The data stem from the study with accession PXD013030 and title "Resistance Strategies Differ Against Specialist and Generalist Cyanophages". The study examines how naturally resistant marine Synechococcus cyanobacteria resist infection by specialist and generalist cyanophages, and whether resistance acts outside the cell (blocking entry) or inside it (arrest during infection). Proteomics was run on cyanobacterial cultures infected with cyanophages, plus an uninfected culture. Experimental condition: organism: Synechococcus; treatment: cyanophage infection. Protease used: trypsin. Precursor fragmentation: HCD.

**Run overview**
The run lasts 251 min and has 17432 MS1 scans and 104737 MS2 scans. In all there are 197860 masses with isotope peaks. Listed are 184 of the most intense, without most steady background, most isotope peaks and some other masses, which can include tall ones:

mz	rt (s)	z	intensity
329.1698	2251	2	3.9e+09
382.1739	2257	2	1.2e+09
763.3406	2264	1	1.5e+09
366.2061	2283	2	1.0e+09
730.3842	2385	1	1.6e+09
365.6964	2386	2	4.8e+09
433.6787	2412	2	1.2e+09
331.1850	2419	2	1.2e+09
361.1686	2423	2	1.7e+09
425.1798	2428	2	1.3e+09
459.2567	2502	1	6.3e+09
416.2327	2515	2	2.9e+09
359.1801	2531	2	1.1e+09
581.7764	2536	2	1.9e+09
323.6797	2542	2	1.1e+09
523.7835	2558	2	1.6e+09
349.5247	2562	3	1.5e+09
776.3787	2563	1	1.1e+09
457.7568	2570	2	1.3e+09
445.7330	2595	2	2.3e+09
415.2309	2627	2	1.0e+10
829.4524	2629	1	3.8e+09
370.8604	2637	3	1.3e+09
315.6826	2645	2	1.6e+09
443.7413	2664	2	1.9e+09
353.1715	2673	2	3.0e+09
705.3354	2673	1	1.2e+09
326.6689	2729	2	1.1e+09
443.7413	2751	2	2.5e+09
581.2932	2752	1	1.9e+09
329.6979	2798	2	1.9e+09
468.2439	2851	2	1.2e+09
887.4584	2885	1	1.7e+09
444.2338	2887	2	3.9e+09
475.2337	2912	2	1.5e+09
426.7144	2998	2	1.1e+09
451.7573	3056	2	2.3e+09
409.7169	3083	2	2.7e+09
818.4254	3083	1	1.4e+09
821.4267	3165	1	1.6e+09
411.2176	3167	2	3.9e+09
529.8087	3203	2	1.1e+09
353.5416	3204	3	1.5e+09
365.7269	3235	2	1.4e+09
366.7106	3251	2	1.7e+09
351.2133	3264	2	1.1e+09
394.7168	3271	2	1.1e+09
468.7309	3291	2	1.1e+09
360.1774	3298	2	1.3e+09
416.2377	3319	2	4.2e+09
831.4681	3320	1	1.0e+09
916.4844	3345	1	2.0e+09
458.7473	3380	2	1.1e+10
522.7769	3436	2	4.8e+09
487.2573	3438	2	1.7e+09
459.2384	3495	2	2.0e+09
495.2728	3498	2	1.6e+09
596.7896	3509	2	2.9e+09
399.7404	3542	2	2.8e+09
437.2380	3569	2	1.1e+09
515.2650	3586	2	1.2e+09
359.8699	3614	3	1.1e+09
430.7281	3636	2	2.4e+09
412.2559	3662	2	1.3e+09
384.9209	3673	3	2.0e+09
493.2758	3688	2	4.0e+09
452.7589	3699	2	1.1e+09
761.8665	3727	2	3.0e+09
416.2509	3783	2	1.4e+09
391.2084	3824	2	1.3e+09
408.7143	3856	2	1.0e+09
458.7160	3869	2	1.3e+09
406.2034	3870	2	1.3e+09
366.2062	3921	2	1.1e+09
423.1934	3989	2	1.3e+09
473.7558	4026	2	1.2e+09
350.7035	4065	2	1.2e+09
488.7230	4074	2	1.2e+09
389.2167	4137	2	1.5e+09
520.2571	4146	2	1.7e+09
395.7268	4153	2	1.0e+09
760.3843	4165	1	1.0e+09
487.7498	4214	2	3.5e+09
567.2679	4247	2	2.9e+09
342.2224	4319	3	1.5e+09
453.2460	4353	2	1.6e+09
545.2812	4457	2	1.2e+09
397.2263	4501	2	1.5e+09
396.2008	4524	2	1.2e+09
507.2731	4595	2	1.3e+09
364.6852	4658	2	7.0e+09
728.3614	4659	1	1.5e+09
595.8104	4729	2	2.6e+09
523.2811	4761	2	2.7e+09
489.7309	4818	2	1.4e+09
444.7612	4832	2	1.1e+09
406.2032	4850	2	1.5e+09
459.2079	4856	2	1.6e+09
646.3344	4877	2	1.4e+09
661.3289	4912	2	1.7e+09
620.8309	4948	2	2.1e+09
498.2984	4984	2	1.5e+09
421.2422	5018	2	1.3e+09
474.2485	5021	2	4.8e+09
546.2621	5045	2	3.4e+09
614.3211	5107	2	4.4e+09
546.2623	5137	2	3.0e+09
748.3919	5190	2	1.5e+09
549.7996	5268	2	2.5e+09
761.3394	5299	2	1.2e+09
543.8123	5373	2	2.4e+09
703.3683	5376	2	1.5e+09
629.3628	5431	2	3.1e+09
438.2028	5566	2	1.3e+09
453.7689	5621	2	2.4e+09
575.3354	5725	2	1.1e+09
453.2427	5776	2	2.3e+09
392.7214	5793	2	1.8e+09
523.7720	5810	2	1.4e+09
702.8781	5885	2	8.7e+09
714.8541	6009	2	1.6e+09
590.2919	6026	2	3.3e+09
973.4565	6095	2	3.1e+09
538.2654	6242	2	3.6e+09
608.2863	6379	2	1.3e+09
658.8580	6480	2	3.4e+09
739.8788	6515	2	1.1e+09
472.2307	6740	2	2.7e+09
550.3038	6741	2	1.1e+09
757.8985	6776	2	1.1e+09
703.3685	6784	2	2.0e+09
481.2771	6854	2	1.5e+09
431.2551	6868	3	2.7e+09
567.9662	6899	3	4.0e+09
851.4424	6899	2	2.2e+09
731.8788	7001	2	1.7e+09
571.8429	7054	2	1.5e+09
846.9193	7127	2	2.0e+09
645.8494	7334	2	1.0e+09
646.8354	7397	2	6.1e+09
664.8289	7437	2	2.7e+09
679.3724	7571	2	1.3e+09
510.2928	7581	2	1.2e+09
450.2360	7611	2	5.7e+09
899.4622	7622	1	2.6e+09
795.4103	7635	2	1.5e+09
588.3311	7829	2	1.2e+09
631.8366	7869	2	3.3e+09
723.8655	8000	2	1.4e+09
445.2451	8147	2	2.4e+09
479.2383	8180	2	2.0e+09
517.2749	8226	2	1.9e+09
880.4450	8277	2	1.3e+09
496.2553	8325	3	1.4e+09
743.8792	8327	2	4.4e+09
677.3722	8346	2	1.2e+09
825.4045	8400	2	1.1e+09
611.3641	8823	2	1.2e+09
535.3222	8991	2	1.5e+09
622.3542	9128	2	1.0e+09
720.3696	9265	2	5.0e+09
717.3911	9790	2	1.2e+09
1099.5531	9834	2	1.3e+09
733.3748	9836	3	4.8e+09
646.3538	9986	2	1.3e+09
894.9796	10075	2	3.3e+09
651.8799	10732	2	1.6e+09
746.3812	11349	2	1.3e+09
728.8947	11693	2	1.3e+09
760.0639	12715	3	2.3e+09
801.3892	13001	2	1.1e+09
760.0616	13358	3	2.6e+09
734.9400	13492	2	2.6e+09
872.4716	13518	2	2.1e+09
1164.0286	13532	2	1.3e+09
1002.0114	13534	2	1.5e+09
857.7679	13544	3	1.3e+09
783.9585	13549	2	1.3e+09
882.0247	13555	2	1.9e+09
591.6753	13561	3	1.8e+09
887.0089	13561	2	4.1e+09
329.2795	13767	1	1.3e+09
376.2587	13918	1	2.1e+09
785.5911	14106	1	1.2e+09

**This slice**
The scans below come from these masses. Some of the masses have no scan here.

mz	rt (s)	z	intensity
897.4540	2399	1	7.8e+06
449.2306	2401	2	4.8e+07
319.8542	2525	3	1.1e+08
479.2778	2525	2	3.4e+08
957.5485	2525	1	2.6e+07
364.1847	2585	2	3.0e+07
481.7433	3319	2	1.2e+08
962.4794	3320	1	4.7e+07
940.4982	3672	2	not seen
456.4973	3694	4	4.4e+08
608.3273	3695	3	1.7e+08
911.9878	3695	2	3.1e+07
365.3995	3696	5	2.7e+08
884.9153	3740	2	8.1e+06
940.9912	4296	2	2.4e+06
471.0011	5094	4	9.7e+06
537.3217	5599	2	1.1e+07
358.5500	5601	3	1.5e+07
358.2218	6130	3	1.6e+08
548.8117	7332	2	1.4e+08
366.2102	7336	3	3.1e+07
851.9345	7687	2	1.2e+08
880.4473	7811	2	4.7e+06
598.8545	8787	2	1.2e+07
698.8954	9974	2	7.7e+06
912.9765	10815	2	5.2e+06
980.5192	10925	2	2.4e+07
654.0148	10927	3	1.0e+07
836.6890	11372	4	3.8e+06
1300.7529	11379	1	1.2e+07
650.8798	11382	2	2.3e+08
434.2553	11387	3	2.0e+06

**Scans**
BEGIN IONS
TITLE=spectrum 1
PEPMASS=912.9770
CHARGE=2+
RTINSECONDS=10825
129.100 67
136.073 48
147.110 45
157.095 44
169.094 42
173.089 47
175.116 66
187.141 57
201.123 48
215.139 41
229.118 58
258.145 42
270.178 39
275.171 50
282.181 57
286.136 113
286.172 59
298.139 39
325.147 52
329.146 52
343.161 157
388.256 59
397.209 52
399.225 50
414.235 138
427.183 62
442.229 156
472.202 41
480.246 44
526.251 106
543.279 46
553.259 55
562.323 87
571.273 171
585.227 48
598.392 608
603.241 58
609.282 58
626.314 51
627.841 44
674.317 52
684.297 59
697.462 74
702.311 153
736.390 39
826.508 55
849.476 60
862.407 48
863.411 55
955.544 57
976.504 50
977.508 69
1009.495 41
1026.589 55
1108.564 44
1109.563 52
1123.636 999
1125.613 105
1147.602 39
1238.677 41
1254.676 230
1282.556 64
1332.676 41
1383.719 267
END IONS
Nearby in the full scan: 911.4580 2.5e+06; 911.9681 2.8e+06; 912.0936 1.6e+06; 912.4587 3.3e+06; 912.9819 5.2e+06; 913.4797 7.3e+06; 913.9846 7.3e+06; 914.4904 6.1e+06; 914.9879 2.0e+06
Fragment assignments: {"y1-18": 129.100, "y1": 147.110, "int GV": 157.095, "int PA": 169.094, "int DL-28": 201.123, "int DL": 229.118, "a3": 258.145, "int LGV": 270.178, "y2": 275.171, "b3": 286.136, "int PAE": 298.139, "b4-18": 325.147, "b4": 343.161, "y3": 388.256, "int LGVE": 399.225, "a5": 414.235, "int PAEE": 427.183, "b5": 442.229, "int PAEEV": 526.251, "a6": 543.279, "b6-18": 553.259, "y10(2+)": 562.323, "b6": 571.273, "y5": 598.392, "y11(2+)": 627.841, "a7": 674.317, "b7-18": 684.297, "y6": 697.462, "b7": 702.311, "y7": 826.508, "y8": 955.544, "y9": 1026.589, "y10": 1123.636, "y11": 1254.676, "y12": 1383.719}
Proposed sequence: GDLGVEMPAEEVPLLQK (0.99)

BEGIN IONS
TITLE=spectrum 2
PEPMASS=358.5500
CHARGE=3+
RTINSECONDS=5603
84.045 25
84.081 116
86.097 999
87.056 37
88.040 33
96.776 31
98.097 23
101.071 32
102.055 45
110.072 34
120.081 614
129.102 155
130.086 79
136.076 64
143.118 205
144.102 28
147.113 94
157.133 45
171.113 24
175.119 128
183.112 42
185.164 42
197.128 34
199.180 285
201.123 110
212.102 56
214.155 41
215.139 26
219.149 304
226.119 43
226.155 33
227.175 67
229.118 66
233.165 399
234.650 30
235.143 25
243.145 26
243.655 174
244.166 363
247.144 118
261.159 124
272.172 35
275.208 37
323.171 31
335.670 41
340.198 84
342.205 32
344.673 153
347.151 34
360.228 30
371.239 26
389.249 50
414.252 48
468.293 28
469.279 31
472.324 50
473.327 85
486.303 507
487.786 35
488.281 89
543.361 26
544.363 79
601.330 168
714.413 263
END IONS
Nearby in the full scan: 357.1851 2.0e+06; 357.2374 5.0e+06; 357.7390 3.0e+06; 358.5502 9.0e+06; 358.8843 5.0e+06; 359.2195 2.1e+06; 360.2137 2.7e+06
Fragment assignments: {"immonium K-17": 84.081, "immonium L/I": 86.097, "immonium N": 87.056, "immonium D": 88.040, "immonium F": 120.081, "y1-18": 129.102, "y1-17": 130.086, "y1": 147.113, "int II-28": 199.180, "int ID-28": 201.123, "int PN": 212.102, "a2": 219.149, "int II": 227.175, "int ID": 229.118, "int FI-28": 233.165, "y4-17(2+)": 235.143, "int NK": 243.145, "y4(2+)": 243.655, "b2": 247.144, "int FI": 261.159, "y2": 275.208, "int PNK": 340.198, "int IID": 342.205, "b3": 360.228, "y3-18": 371.239, "y3": 389.249, "y7(2+)": 414.252, "y4-18": 468.293, "y4-17": 469.279, "y4": 486.303, "y8(2+)": 487.786, "y5": 601.330, "y6": 714.413}
Proposed sequence: VFIIDPNKK (0.99)

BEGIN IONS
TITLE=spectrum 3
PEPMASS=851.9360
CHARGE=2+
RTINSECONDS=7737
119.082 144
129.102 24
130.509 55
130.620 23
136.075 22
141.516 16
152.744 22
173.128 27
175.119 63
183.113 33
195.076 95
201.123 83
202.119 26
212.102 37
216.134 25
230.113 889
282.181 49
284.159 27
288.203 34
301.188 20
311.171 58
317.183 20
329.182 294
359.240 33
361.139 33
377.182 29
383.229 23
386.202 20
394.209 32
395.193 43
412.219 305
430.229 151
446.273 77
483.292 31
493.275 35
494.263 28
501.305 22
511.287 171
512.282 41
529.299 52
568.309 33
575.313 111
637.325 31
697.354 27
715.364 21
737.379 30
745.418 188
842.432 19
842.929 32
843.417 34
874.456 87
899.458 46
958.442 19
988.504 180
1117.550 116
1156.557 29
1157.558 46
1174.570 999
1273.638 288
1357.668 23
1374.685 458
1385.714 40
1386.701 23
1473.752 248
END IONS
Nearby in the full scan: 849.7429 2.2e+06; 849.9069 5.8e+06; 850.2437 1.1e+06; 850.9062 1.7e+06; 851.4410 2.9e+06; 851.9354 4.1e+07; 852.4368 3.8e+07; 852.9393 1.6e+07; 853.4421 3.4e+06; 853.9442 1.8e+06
Fragment assignments: {"int VT-28": 173.128, "y1": 175.119, "int VT-18": 183.113, "int VT": 201.123, "a2": 202.119, "b2-18": 212.102, "b2": 230.113, "y2": 288.203, "a3": 301.188, "b3-18": 311.171, "b3": 329.182, "y3": 359.240, "b4-18": 412.219, "b4": 430.229, "y4": 446.273, "a5": 501.305, "b5-18": 511.287, "b5-18 M+1": 512.282, "b5": 529.299, "b6-18": 568.309, "y5": 575.313, "y12(2+)": 637.325, "b7-18": 697.354, "b7": 715.364, "y14(2+)": 737.379, "y7": 745.418, "parent-18(2+)": 842.929, "parent-17(2+)": 843.417, "y8": 874.456, "b9": 958.442, "y9": 988.504, "y10": 1117.550, "y11-18": 1156.557, "y11": 1174.570, "y12": 1273.638, "y13-17": 1357.668, "y13": 1374.685, "y14": 1473.752}
Proposed sequence: TQVTVGENEGIESALR (0.99)

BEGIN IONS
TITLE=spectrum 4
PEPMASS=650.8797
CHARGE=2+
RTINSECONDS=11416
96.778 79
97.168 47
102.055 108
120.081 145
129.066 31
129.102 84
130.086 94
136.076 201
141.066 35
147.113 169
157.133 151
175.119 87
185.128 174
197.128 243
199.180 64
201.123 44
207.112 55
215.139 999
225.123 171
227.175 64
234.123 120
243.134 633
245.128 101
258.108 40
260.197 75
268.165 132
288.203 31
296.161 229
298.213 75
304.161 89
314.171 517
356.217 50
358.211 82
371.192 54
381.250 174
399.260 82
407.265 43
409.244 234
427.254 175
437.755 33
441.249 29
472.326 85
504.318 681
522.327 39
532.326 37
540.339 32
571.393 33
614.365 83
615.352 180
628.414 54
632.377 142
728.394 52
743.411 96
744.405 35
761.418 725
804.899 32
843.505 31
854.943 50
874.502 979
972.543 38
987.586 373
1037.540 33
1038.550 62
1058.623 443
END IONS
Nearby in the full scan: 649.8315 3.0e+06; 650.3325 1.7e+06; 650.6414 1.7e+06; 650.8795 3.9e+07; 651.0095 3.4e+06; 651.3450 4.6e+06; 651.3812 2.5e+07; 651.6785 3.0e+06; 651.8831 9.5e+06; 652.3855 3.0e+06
Fragment assignments: {"a1": 102.055, "immonium F": 120.081, "y1-18": 129.102, "y1-17": 130.086, "y1": 147.113, "int LA-28": 157.133, "int LA": 185.128, "int LL-28": 199.180, "a2": 215.139, "b2-18": 225.123, "int LL": 227.175, "b2": 243.134, "int PF": 245.128, "int EQ": 258.108, "y2": 260.197, "b3-18": 296.161, "int LAL": 298.213, "b3": 314.171, "int LLE": 356.217, "int PFI": 358.211, "int LEQ": 371.192, "a4": 399.260, "y3": 407.265, "b4-18": 409.244, "b4": 427.254, "y7(2+)": 437.755, "y4": 504.318, "b5-18": 522.327, "b5": 540.339, "y5-17": 615.352, "y5": 632.377, "y6-18": 743.411, "y6-18 M+1": 744.405, "y6": 761.418, "y7": 874.502, "y8": 987.586, "y9": 1058.623}
Proposed sequence: ELALLEQPFIK (0.99)

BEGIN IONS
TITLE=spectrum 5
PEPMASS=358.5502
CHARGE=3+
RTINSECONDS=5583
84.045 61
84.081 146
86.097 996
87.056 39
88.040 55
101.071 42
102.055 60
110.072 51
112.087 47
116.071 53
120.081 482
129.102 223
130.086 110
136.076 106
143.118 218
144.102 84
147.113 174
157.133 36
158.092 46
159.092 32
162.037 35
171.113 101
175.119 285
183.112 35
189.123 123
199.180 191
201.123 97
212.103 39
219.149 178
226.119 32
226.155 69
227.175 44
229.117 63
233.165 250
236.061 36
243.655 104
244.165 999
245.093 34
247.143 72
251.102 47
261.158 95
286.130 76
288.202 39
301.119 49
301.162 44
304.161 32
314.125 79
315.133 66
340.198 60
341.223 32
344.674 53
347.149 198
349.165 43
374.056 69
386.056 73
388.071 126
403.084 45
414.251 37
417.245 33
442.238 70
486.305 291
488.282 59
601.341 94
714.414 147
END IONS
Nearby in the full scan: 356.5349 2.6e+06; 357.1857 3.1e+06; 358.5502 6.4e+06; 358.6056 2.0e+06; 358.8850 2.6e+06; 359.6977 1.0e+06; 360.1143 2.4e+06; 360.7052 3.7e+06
Same precursor as scan 2 and at about the same time. Recurring here: that scan's b2, y1, y4, y4(2+), y6 and y7(2+).
Fragment assignments: {"immonium K-17": 84.081, "immonium L/I": 86.097, "immonium N": 87.056, "immonium D": 88.040, "immonium F": 120.081, "y1-18": 129.102, "y1-17": 130.086, "y1": 147.113, "a2": 219.149, "y4(2+)": 243.655, "b2": 247.143, "int PNK": 340.198, "y7(2+)": 414.251, "y4": 486.305, "y6": 714.414}
Proposed sequence: VFIIDPNKK (0.90)

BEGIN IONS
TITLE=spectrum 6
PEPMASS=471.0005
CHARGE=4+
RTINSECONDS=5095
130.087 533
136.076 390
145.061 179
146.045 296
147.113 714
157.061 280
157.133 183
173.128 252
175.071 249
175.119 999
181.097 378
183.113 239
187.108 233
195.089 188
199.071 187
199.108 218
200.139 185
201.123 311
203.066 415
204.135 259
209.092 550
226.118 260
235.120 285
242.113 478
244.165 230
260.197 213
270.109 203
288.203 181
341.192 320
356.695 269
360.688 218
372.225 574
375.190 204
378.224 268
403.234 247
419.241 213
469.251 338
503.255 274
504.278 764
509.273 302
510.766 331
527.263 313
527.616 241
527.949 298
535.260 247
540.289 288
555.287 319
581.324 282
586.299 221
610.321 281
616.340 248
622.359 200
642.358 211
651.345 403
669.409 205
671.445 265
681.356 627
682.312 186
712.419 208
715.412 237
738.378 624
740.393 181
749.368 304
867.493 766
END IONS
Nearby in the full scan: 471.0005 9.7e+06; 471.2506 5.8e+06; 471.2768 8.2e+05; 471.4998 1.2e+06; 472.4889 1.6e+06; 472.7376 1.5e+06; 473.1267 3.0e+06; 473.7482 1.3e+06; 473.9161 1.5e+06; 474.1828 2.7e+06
Fragment assignments: {"y1-17": 130.087, "y1": 147.113, "y2-17": 187.108, "y2": 204.135, "y3": 341.192, "y7(2+)": 375.190, "y10(2+)": 510.766, "y15(3+)": 527.616, "y15(3+) M+1": 527.949, "b4": 535.260, "y5": 555.287, "y7": 749.368}
Proposed sequence: NK(cm)PHVNIGTIGHVDHGK (0.65); alternatively something else (0.35)

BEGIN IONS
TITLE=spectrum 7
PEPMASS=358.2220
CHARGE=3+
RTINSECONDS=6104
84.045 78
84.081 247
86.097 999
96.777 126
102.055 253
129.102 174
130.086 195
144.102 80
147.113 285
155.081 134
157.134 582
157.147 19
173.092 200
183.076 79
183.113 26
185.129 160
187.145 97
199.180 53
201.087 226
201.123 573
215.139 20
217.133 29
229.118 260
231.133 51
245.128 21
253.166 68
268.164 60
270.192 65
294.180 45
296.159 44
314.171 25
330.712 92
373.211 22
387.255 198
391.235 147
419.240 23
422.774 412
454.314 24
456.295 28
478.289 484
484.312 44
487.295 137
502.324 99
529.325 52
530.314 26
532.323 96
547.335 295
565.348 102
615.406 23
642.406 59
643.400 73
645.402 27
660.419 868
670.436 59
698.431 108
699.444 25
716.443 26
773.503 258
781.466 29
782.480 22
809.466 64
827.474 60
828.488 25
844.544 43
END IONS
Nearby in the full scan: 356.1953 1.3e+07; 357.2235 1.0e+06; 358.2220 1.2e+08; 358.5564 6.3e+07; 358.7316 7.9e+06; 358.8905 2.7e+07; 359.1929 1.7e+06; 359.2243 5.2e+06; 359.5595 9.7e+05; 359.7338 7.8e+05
Fragment assignments: {"immonium E-18": 84.045, "immonium K-17": 84.081, "immonium L/I": 86.097, "immonium E": 102.055, "y1-18": 129.102, "y1-17": 130.086, "y1": 147.113, "int AI-28": 157.134, "int EA-28": 173.092, "int EA-18": 183.076, "int AI": 185.129, "int EA": 201.087, "a2": 201.123, "int PF-28": 217.133, "b2": 229.118, "int PF": 245.128, "int IR": 270.192, "y2": 294.180, "int EAI-18": 296.159, "int EAI": 314.171, "y5(2+)": 330.712, "y6(2+)": 387.255, "y3": 391.235, "y7(2+)": 422.774, "int AIIR": 454.314, "y8-18(2+)": 478.289, "y8(2+)": 487.295, "y4-18": 529.325, "y4-17": 530.314, "y4": 547.335, "y5": 660.419, "y6": 773.503, "y7": 844.544}
Proposed sequence: VEAIIRPFK (0.99)

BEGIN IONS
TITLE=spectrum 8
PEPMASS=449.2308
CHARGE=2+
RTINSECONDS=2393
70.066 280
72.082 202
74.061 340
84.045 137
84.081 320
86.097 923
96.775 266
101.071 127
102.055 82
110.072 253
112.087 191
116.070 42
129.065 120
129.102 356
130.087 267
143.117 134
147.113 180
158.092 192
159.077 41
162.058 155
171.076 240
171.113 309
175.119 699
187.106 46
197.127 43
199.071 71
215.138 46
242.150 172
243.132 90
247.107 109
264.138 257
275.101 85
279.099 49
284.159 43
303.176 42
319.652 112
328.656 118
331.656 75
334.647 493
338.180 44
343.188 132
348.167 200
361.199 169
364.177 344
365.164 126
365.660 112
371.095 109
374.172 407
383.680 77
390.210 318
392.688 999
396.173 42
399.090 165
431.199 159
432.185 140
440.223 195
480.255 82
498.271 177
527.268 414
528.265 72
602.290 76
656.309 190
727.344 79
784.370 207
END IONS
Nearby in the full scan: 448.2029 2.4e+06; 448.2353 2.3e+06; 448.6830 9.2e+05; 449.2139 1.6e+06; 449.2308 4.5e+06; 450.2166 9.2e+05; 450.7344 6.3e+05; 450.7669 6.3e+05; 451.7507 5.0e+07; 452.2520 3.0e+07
Fragment assignments: {"immonium E-18": 84.045, "immonium L/I": 86.097, "immonium Q": 101.071, "immonium E": 102.055, "immonium H": 110.072, "immonium R-17": 112.087, "int GA": 129.065, "a2": 143.117, "y1-17": 158.092, "b2": 171.113, "y1": 175.119, "b3": 242.150, "y4(2+)": 264.138, "y2": 303.176, "y5-18(2+)": 319.652, "y5(2+)": 328.656, "y6(2+)": 364.177, "y7-18(2+)": 383.680, "y3": 390.210, "y7(2+)": 392.688, "parent-18(2+)": 440.223, "y4": 527.268, "y4 M+1": 528.265, "y5": 656.309, "y6": 727.344, "y7": 784.370}
Proposed sequence: LGAEHSQR (0.99)

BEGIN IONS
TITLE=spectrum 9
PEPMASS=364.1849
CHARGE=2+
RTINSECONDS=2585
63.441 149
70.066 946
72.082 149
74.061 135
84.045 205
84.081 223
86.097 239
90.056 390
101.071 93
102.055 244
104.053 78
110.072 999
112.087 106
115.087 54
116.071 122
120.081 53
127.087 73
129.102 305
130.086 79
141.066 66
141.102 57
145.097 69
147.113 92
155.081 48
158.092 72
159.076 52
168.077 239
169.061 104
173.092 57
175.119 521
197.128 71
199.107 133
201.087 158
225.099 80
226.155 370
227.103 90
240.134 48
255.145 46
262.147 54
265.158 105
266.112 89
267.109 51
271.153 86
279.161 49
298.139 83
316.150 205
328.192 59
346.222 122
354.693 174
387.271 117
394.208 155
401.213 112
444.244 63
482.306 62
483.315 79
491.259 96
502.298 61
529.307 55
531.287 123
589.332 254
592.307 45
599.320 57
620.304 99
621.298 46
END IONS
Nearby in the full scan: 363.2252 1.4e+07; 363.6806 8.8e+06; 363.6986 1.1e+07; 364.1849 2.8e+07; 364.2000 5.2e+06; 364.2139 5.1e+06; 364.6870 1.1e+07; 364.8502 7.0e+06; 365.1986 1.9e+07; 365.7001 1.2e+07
Fragment assignments: none
Proposed sequence: not identified

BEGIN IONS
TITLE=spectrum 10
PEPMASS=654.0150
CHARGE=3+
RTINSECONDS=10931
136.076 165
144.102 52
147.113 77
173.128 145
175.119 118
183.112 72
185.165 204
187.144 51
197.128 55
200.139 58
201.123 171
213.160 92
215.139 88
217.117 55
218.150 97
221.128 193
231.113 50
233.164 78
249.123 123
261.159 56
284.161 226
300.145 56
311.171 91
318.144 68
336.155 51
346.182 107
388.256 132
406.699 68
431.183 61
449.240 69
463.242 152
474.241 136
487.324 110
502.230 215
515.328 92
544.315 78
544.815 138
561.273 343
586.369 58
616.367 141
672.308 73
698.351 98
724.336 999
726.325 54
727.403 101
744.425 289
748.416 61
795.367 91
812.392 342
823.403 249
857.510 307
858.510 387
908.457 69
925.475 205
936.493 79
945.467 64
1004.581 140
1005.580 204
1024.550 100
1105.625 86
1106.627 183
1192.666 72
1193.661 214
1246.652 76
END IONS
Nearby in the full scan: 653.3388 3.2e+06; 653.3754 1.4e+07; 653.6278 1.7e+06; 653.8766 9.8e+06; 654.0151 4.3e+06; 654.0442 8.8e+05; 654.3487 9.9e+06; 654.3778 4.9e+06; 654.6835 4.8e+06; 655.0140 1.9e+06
Fragment assignments: {"immonium Y": 136.076, "y1": 175.119, "a2": 185.165, "b2": 213.160, "int PVN": 311.171, "y3": 346.182, "y4": 474.241, "int PGFEA": 502.230, "y5": 561.273, "y6": 724.336, "y7": 823.403, "y8": 936.493, "b10": 1024.550, "y11": 1246.652}
Proposed sequence: LVPGFEAPVNLVYSQGNR (0.99)

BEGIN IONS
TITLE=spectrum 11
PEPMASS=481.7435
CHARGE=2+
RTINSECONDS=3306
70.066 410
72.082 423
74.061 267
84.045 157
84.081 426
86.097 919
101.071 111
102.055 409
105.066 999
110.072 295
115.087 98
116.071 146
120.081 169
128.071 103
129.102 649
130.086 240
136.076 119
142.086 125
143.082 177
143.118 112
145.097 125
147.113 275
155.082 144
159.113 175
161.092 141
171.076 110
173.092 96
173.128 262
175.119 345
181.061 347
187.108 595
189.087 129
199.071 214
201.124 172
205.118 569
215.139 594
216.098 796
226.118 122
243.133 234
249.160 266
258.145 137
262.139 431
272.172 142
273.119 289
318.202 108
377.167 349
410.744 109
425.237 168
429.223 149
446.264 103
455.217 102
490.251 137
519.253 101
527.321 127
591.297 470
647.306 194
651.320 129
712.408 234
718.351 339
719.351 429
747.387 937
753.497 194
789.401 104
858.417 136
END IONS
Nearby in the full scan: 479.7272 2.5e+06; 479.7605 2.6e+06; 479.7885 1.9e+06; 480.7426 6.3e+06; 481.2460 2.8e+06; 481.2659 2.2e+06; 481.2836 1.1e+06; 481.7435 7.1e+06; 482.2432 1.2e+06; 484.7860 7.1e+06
Fragment assignments: {"immonium V": 72.082, "immonium T": 74.061, "immonium Q-17": 84.045, "immonium K-17": 84.081, "immonium L/I": 86.097, "immonium Q": 101.071, "y1-18": 129.102, "y1-17": 130.086, "y1": 147.113, "b2-17": 199.071, "b2": 216.098, "int GVT": 258.145, "y2": 262.139, "b3": 273.119, "y3": 377.167, "y8-18(2+)": 429.223, "y4": 490.251, "y5": 591.297, "y7": 747.387, "y8-17": 858.417}
Proposed sequence: SQGVTIDDK (0.99)

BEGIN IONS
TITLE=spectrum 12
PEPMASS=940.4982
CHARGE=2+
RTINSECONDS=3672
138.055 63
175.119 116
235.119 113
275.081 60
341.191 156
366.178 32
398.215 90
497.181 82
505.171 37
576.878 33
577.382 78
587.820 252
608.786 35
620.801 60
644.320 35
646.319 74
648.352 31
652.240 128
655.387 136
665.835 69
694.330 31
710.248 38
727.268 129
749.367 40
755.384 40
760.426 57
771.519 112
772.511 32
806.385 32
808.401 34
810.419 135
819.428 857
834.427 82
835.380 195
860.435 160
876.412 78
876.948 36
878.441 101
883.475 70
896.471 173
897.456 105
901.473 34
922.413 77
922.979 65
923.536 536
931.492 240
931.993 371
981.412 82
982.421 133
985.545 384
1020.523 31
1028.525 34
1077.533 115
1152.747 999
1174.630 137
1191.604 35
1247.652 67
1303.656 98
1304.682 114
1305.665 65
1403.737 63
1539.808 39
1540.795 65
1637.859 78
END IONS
Fragment assignments: {"y3": 341.191, "y12-17(2+)": 644.320, "y6": 749.367, "y7": 806.385, "y15-18(2+)": 810.419, "y15(2+)": 819.428, "y16(2+)": 883.475, "y8-18": 901.473, "parent-18(2+)": 931.492, "parent-17(2+)": 931.993, "y9": 1020.523, "y10": 1077.533, "y12": 1304.682, "y12 M+1": 1305.665, "y13": 1403.737, "b14": 1539.808, "y14": 1540.795, "y15": 1637.859}
Proposed sequence: NKPHVNIGTIGH(cam)VDHGK (0.55); alternatively NKPHVNIGTIGHVD(cam)HGK (0.10); alternatively something else (0.35)

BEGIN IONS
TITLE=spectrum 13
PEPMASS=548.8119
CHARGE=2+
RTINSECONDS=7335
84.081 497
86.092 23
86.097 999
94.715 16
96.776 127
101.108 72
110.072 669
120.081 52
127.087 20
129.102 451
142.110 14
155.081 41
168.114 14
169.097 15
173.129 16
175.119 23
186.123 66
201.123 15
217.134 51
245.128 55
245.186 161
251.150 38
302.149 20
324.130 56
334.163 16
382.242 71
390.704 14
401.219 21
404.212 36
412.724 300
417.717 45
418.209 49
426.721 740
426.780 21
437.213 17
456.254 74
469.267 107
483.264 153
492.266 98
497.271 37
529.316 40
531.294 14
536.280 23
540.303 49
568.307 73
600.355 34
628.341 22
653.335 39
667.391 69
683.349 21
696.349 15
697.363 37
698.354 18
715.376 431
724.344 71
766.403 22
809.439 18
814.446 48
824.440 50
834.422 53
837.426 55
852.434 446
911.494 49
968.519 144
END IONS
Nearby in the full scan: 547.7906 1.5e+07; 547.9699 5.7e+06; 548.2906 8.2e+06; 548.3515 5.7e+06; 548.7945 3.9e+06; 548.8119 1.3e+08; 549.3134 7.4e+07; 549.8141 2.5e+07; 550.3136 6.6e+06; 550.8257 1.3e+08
Fragment assignments: {"immonium K-17": 84.081, "immonium L/I": 86.097, "a1": 101.108, "immonium H": 110.072, "immonium F": 120.081, "int GP-28": 127.087, "int GP": 155.081, "b2-18": 168.114, "b2-17": 169.097, "b2": 186.123, "int PF-28": 217.134, "int PF": 245.128, "y2": 245.186, "int HL": 251.150, "int GPF": 302.149, "int ADH": 324.130, "y3": 382.242, "int GPFV": 401.219, "b8-18(2+)": 417.717, "b8-17(2+)": 418.209, "b8(2+)": 426.721, "int ADHL": 437.213, "y8(2+)": 456.254, "b9(2+)": 483.264, "y4": 497.271, "b5": 529.316, "parent-17(2+)": 540.303, "y5": 568.307, "b6": 600.355, "b7-18": 697.363, "b7-17": 698.354, "b7": 715.376, "y7": 814.446, "a8": 824.440, "b8-18": 834.422, "b8": 852.434, "y8": 911.494, "y9": 968.519}
Proposed sequence: KGPFVADHLL (0.99)

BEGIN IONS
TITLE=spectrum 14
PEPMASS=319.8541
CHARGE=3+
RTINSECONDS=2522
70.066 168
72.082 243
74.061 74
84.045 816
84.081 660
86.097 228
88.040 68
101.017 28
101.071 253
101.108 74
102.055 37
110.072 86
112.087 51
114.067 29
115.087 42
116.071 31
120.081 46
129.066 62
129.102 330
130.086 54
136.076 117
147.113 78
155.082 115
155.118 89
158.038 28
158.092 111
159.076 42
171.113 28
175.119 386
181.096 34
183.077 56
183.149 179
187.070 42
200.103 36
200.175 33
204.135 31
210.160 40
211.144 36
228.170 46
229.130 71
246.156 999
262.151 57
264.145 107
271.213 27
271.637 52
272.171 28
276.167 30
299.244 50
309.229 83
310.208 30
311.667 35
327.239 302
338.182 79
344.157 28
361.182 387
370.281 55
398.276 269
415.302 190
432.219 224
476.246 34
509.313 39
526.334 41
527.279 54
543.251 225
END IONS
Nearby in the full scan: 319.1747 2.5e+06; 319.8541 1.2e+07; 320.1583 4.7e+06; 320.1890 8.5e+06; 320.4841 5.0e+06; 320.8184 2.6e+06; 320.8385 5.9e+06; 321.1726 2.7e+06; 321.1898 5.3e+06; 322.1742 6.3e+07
Fragment assignments: {"immonium V": 72.082, "immonium Q-17": 84.045, "immonium K-17": 84.081, "immonium D": 88.040, "immonium Q": 101.071, "a1": 101.108, "immonium R-17": 112.087, "b3-18(2+)": 155.118, "y1-17": 158.092, "int AD-28": 159.076, "int VA": 171.113, "y1": 175.119, "y3(2+)": 181.096, "int AD": 187.070, "int AQ": 200.103, "a2": 200.175, "b2-18": 210.160, "b2-17": 211.144, "b2": 228.170, "y2-17": 229.130, "y2": 246.156, "y5-18(2+)": 271.637, "a3": 299.244, "b3-18": 309.229, "b3": 327.239, "y3-17": 344.157, "y3": 361.182, "a4": 370.281, "b4": 398.276, "y4": 432.219, "b5-17": 509.313, "b5": 526.334, "y5-17": 543.251}
Proposed sequence: KVVAQADAR (0.99)

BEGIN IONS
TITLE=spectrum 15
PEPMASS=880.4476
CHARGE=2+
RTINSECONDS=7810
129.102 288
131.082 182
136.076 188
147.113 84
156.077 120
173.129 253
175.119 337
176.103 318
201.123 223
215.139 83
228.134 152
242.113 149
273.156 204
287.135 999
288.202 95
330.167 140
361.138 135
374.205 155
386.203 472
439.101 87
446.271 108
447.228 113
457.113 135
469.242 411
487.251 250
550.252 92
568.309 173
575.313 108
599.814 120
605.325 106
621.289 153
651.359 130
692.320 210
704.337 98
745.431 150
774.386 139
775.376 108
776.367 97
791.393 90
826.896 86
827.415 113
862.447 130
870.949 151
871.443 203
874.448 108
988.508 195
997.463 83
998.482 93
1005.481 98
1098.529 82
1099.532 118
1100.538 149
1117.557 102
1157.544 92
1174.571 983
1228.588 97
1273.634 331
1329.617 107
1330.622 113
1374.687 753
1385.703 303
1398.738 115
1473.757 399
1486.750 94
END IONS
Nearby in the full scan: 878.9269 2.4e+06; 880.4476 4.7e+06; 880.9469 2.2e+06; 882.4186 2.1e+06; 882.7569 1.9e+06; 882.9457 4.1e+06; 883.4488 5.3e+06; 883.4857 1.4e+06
Against scan 3, the neutral mass is about 57.02 Da heavier. Shared peaks include that scan's y4, y5, y9, y10, y11, y12, y13 and y14. Shifted by that mass: that scan's b2 to 287.135, b3 to 386.203, b4 to 487.251.
Fragment assignments: {"a1": 131.082, "int VT-28": 173.129, "y1": 175.119, "int VT": 201.123, "int QV": 228.134, "b2": 287.135, "y2": 288.202, "int IES": 330.167, "b3": 386.203, "y4": 446.271, "b4-18": 469.242, "b4": 487.251, "b5-18": 568.309, "y5": 575.313, "parent-18(2+)": 871.443, "y9": 988.508, "b9-18": 997.463, "b9-18 M+1": 998.482, "y10-18": 1099.532, "y10-18 M+1": 1100.538, "y10": 1117.557, "y11-17": 1157.544, "y11": 1174.571, "y12": 1273.634, "y13": 1374.687, "y14": 1473.757}
Proposed sequence: (cam)-TQVTVGENEGIESALR (0.65); alternatively something else (0.35)

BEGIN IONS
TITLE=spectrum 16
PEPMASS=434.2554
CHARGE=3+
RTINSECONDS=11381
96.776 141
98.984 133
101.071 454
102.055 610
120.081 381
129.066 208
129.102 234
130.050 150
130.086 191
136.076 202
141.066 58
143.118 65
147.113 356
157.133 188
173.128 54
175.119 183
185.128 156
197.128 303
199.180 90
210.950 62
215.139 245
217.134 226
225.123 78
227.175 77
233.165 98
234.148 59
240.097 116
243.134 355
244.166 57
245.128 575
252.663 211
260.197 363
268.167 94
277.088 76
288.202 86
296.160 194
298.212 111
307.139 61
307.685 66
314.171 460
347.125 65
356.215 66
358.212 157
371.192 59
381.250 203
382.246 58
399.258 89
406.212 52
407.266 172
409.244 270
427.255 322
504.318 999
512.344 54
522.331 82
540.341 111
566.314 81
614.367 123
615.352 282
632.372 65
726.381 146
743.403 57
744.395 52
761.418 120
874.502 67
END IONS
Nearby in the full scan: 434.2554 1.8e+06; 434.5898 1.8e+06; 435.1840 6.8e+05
Same neutral mass as scan 4, in a different charge state. Recurring here: that scan's b5, y1, y2, y3, y4, y5, y6 and y7.
Fragment assignments: {"immonium Q": 101.071, "a1": 102.055, "immonium F": 120.081, "y1-18": 129.102, "y1-17": 130.086, "y1": 147.113, "int LA-28": 157.133, "int LA": 185.128, "int LL-28": 199.180, "a2": 215.139, "int PF-28": 217.134, "b2-18": 225.123, "int LL": 227.175, "b2": 243.134, "int PF": 245.128, "y4(2+)": 252.663, "y2": 260.197, "b3-18": 296.160, "int LAL": 298.212, "b3": 314.171, "int LLE": 356.215, "int PFI": 358.212, "int LEQ": 371.192, "a4": 399.258, "y3": 407.266, "b4-18": 409.244, "b4": 427.255, "y4": 504.318, "a5": 512.344, "b5-18": 522.331, "b5": 540.341, "y5-17": 615.352, "y5": 632.372, "y6-18": 743.403, "y6-17": 744.395, "y6": 761.418, "y7": 874.502}
Proposed sequence: ELALLEQPFIK (0.99)

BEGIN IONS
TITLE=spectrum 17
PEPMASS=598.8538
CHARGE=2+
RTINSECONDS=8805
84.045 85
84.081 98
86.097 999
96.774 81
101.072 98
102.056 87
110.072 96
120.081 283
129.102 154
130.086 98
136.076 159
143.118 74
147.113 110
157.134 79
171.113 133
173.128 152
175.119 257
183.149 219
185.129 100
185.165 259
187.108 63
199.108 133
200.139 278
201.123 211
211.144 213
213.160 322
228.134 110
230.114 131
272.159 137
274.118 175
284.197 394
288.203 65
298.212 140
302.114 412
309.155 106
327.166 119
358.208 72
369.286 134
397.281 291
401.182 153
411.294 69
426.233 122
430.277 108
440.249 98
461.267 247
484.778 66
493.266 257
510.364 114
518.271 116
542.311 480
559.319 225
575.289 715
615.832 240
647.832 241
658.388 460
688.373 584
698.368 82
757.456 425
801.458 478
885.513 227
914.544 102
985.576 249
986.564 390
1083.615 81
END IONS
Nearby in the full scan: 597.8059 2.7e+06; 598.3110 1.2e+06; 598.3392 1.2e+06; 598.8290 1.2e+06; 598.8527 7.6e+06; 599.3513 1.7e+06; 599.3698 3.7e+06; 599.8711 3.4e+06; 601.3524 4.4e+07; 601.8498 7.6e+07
Fragment assignments: {"immonium E-18": 84.045, "immonium L/I": 86.097, "immonium Q": 101.072, "immonium E": 102.056, "y1": 175.119, "a2": 183.149, "b2": 211.144, "a3": 284.197, "y2": 288.203, "int PTQ-18": 309.155, "int PTQ": 327.166, "int PTQV": 426.233, "y4": 430.277, "b4": 440.249, "y9-18(2+)": 484.778, "y10(2+)": 542.311, "y5": 559.319, "y6": 658.388, "y7": 757.456, "y8": 885.513, "y9": 986.564, "y10": 1083.615}
Proposed sequence: LPTQVVEAALR (0.99)

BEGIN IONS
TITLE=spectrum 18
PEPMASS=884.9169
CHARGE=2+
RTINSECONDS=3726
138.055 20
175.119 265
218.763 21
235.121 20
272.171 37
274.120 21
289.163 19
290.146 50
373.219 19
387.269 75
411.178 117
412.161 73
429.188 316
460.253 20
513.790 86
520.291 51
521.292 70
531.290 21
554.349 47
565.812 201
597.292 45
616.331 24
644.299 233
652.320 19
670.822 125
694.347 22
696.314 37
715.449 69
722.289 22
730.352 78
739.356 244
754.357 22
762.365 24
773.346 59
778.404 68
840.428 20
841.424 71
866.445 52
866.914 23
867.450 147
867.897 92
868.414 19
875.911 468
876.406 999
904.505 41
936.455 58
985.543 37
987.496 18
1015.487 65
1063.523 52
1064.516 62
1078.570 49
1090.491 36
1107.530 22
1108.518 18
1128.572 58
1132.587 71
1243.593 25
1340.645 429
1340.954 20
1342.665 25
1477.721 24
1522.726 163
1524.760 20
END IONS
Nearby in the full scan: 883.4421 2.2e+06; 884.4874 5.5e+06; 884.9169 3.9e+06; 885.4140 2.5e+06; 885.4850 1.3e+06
Fragment assignments: none
Proposed sequence: unknown

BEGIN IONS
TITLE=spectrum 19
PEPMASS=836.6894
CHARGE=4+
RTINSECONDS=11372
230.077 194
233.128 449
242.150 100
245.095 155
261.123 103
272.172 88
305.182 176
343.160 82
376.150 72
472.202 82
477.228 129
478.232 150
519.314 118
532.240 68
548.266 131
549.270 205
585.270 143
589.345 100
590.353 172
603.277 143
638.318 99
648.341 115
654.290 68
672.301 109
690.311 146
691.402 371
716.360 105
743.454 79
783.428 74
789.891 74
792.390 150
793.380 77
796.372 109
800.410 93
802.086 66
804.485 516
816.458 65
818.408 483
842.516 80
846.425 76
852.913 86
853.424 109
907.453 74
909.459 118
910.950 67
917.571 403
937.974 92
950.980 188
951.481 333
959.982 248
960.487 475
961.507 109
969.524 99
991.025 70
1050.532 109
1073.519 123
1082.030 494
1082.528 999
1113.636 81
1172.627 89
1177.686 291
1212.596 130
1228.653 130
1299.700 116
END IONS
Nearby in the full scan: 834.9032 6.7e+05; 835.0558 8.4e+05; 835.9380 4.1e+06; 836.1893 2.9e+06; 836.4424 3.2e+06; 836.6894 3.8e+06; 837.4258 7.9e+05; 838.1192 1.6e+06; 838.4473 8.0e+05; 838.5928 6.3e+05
Fragment assignments: {"b2": 230.077, "b3": 343.160, "b4": 472.202, "y5": 519.314, "y11(2+)": 589.345, "y6": 590.353, "y7": 691.402, "y8": 804.485, "y9": 917.571, "y11": 1177.686}
Proposed sequence: DNLELGSDRGGIDGAHILSPM(ox)PYLLTAGTITK isolated at M+2 (0.90)

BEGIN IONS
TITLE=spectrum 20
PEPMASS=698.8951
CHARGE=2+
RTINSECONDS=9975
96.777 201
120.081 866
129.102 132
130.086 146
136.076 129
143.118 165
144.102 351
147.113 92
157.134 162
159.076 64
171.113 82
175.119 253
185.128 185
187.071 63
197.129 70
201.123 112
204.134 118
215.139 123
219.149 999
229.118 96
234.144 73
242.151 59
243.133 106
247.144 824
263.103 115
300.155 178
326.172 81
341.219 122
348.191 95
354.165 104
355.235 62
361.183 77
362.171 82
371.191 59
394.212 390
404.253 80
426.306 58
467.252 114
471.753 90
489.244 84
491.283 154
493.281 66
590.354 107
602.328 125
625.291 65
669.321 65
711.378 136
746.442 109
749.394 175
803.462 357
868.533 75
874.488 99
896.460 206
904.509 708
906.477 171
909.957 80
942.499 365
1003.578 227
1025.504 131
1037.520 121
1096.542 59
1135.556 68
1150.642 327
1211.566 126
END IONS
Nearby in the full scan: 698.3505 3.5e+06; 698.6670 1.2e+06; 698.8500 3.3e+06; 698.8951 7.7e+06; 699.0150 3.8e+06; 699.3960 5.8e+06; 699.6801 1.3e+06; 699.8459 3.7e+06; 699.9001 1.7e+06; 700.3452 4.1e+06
Fragment assignments: {"immonium F": 120.081, "y1-18": 129.102, "y1-17": 130.086, "int IG-28": 143.118, "y1": 147.113, "int TG": 159.076, "int IG": 171.113, "int VT": 201.123, "y2": 204.134, "a2": 219.149, "b2": 247.144, "int FVT": 348.191, "b3": 394.212, "y4": 404.253, "y5": 491.283, "b4": 493.281, "y6": 590.354, "y8": 746.442, "y9": 803.462, "y10": 904.509, "y11": 1003.578, "y12": 1150.642}
Proposed sequence: FVFVTGGVVSSIGK (0.99)

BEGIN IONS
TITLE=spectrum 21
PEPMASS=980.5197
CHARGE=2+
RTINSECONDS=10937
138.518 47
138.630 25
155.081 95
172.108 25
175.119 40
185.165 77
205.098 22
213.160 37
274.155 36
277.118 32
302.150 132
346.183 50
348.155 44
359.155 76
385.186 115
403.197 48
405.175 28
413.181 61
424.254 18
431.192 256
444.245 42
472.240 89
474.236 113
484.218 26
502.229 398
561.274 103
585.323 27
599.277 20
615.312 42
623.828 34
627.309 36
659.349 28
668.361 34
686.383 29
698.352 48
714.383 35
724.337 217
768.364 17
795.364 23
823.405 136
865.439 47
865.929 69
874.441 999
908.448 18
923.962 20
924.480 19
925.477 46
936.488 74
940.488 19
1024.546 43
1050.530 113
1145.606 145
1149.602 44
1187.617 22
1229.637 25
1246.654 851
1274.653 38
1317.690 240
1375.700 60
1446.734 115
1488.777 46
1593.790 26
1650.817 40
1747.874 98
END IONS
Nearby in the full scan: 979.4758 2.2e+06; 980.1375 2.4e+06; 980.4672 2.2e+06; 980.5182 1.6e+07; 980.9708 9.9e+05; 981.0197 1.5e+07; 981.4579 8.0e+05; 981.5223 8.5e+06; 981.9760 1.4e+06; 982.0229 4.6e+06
Same neutral mass as scan 10, in a different charge state and at about the same time. Recurring here: that scan's b10, y1, y3, y5, y6, y7, y8 and y11.
Fragment assignments: {"int PG": 155.081, "y1": 175.119, "a2": 185.165, "int GF": 205.098, "b2": 213.160, "int FE": 277.118, "int PGF": 302.150, "y3": 346.183, "int FEA": 348.155, "int GFEA": 405.175, "int PVNL": 424.254, "int PGFE": 431.192, "int PGFEA": 502.229, "y5": 561.274, "int PGFEAP": 599.277, "y11-17(2+)": 615.312, "y11(2+)": 623.828, "y12(2+)": 659.349, "a7": 686.383, "b7": 714.383, "y6": 724.337, "y7": 823.405, "y16-18(2+)": 865.439, "y16-17(2+)": 865.929, "y16(2+)": 874.441, "y8": 936.488, "b10": 1024.546, "y9": 1050.530, "y10": 1149.602, "y11-17": 1229.637, "y11": 1246.654, "y12": 1317.690, "y13": 1446.734, "y14": 1593.790, "y15": 1650.817, "y16": 1747.874}
Proposed sequence: LVPGFEAPVNLVYSQGNR (0.99)

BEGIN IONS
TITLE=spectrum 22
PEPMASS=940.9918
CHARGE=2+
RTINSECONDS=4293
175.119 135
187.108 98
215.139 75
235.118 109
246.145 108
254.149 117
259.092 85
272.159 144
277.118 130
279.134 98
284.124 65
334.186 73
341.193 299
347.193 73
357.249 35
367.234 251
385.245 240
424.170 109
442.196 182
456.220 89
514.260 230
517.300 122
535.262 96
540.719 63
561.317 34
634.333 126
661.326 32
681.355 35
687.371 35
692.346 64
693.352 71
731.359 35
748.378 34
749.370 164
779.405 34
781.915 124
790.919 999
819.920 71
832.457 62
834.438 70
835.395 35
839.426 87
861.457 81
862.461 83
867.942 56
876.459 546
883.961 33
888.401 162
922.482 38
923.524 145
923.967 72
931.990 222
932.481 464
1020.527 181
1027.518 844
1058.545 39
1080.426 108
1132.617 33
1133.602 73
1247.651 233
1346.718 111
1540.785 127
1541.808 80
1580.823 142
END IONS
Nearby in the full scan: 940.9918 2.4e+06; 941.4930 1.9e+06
Fragment assignments: {"y2-17": 187.108, "int TI": 215.139, "int PH": 235.118, "int IGT-18": 254.149, "int IGT": 272.159, "b2-17": 284.124, "int PHV": 334.186, "y3": 341.193, "int IGTI": 385.245, "y4": 456.220, "b4": 535.262, "int PHVNI": 561.317, "b5": 634.333, "y6": 692.346, "b6": 748.378, "y7": 749.370, "y15-18(2+)": 781.915, "y15(2+)": 790.919, "b15(2+)": 839.426, "b7": 861.457, "y8": 862.461, "b16(2+)": 867.942, "y16(2+)": 883.961, "parent-18(2+)": 931.990, "parent-17(2+)": 932.481, "y10": 1020.527, "b10": 1132.617, "y11": 1133.602, "y12": 1247.651, "y13": 1346.718, "b14": 1540.785, "b14 M+1": 1541.808, "y15": 1580.823}
Proposed sequence: NK(cm)PHVNIGTIGHVDHGK (0.75); alternatively something else (0.25)

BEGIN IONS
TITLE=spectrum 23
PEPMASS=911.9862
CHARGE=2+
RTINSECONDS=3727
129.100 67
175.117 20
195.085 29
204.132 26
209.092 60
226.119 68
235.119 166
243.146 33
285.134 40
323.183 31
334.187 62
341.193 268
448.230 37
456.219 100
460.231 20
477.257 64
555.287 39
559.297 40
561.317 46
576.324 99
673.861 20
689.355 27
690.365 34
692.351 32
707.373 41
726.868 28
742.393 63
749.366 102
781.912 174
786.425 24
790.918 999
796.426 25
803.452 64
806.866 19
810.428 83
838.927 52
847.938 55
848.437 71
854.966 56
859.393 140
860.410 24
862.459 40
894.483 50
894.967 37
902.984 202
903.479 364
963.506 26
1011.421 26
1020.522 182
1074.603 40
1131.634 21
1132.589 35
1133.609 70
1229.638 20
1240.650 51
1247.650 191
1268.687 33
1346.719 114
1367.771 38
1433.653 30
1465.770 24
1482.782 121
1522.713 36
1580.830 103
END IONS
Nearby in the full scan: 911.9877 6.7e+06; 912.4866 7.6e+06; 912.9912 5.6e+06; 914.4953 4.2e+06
Fragment assignments: {"y1-18": 129.100, "int GH": 195.085, "y2": 204.132, "b2-17": 226.119, "int PH": 235.119, "b2": 243.146, "y3-18": 323.183, "int PHV": 334.187, "y3": 341.193, "int PHVN": 448.230, "y4": 456.219, "b4-17": 460.231, "b4": 477.257, "y5": 555.287, "b5-17": 559.297, "int PHVNI": 561.317, "b5": 576.324, "y13(2+)": 673.861, "b6": 690.365, "y6": 692.351, "y14(2+)": 742.393, "y7": 749.366, "y15-18(2+)": 781.912, "b7-17": 786.425, "y15(2+)": 790.918, "b7": 803.452, "b15(2+)": 810.428, "b16(2+)": 838.927, "y16(2+)": 854.966, "y8": 862.459, "parent-18(2+)": 902.984, "parent-17(2+)": 903.479, "y9": 963.506, "y10": 1020.522, "b10": 1074.603, "b11": 1131.634, "y11": 1133.609, "y12-18": 1229.638, "y12": 1247.650, "b12": 1268.687, "y13": 1346.719, "b13": 1367.771, "b14-17": 1465.770, "b14": 1482.782, "y15": 1580.830}
Proposed sequence: NKPHVNIGTIGHVDHGK (0.99)

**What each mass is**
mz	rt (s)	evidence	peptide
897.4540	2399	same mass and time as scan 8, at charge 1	LGAEHSQR
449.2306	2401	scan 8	LGAEHSQR
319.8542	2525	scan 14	KVVAQADAR
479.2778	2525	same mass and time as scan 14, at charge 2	KVVAQADAR
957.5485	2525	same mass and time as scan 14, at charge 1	KVVAQADAR
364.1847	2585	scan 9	unlabelled
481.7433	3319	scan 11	SQGVTIDDK
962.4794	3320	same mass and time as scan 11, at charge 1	SQGVTIDDK
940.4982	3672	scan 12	NKPHVNIGTIGH(cam)VDHGK (uncertain)
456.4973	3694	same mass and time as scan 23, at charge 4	NKPHVNIGTIGHVDHGK
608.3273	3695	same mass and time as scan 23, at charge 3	NKPHVNIGTIGHVDHGK
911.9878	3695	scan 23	NKPHVNIGTIGHVDHGK
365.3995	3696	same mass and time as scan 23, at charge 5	NKPHVNIGTIGHVDHGK
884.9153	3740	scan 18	unlabelled
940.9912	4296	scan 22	NK(cm)PHVNIGTIGHVDHGK (uncertain)
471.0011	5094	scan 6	NK(cm)PHVNIGTIGHVDHGK (uncertain)
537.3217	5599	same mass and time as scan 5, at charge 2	VFIIDPNKK
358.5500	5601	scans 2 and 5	VFIIDPNKK
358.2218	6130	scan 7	VEAIIRPFK
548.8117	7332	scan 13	KGPFVADHLL
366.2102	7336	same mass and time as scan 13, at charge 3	KGPFVADHLL
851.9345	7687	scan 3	TQVTVGENEGIESALR
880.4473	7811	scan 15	(cam)-TQVTVGENEGIESALR (uncertain)
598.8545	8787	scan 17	LPTQVVEAALR
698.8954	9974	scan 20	FVFVTGGVVSSIGK
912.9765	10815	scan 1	GDLGVEMPAEEVPLLQK
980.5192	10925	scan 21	LVPGFEAPVNLVYSQGNR
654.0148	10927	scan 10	LVPGFEAPVNLVYSQGNR
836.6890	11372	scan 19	DNLELGSDRGGIDGAHILSPM(ox)PYLLTAGTITK isolated at M+2
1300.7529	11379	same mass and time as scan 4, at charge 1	ELALLEQPFIK
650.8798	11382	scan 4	ELALLEQPFIK
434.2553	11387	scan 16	ELALLEQPFIK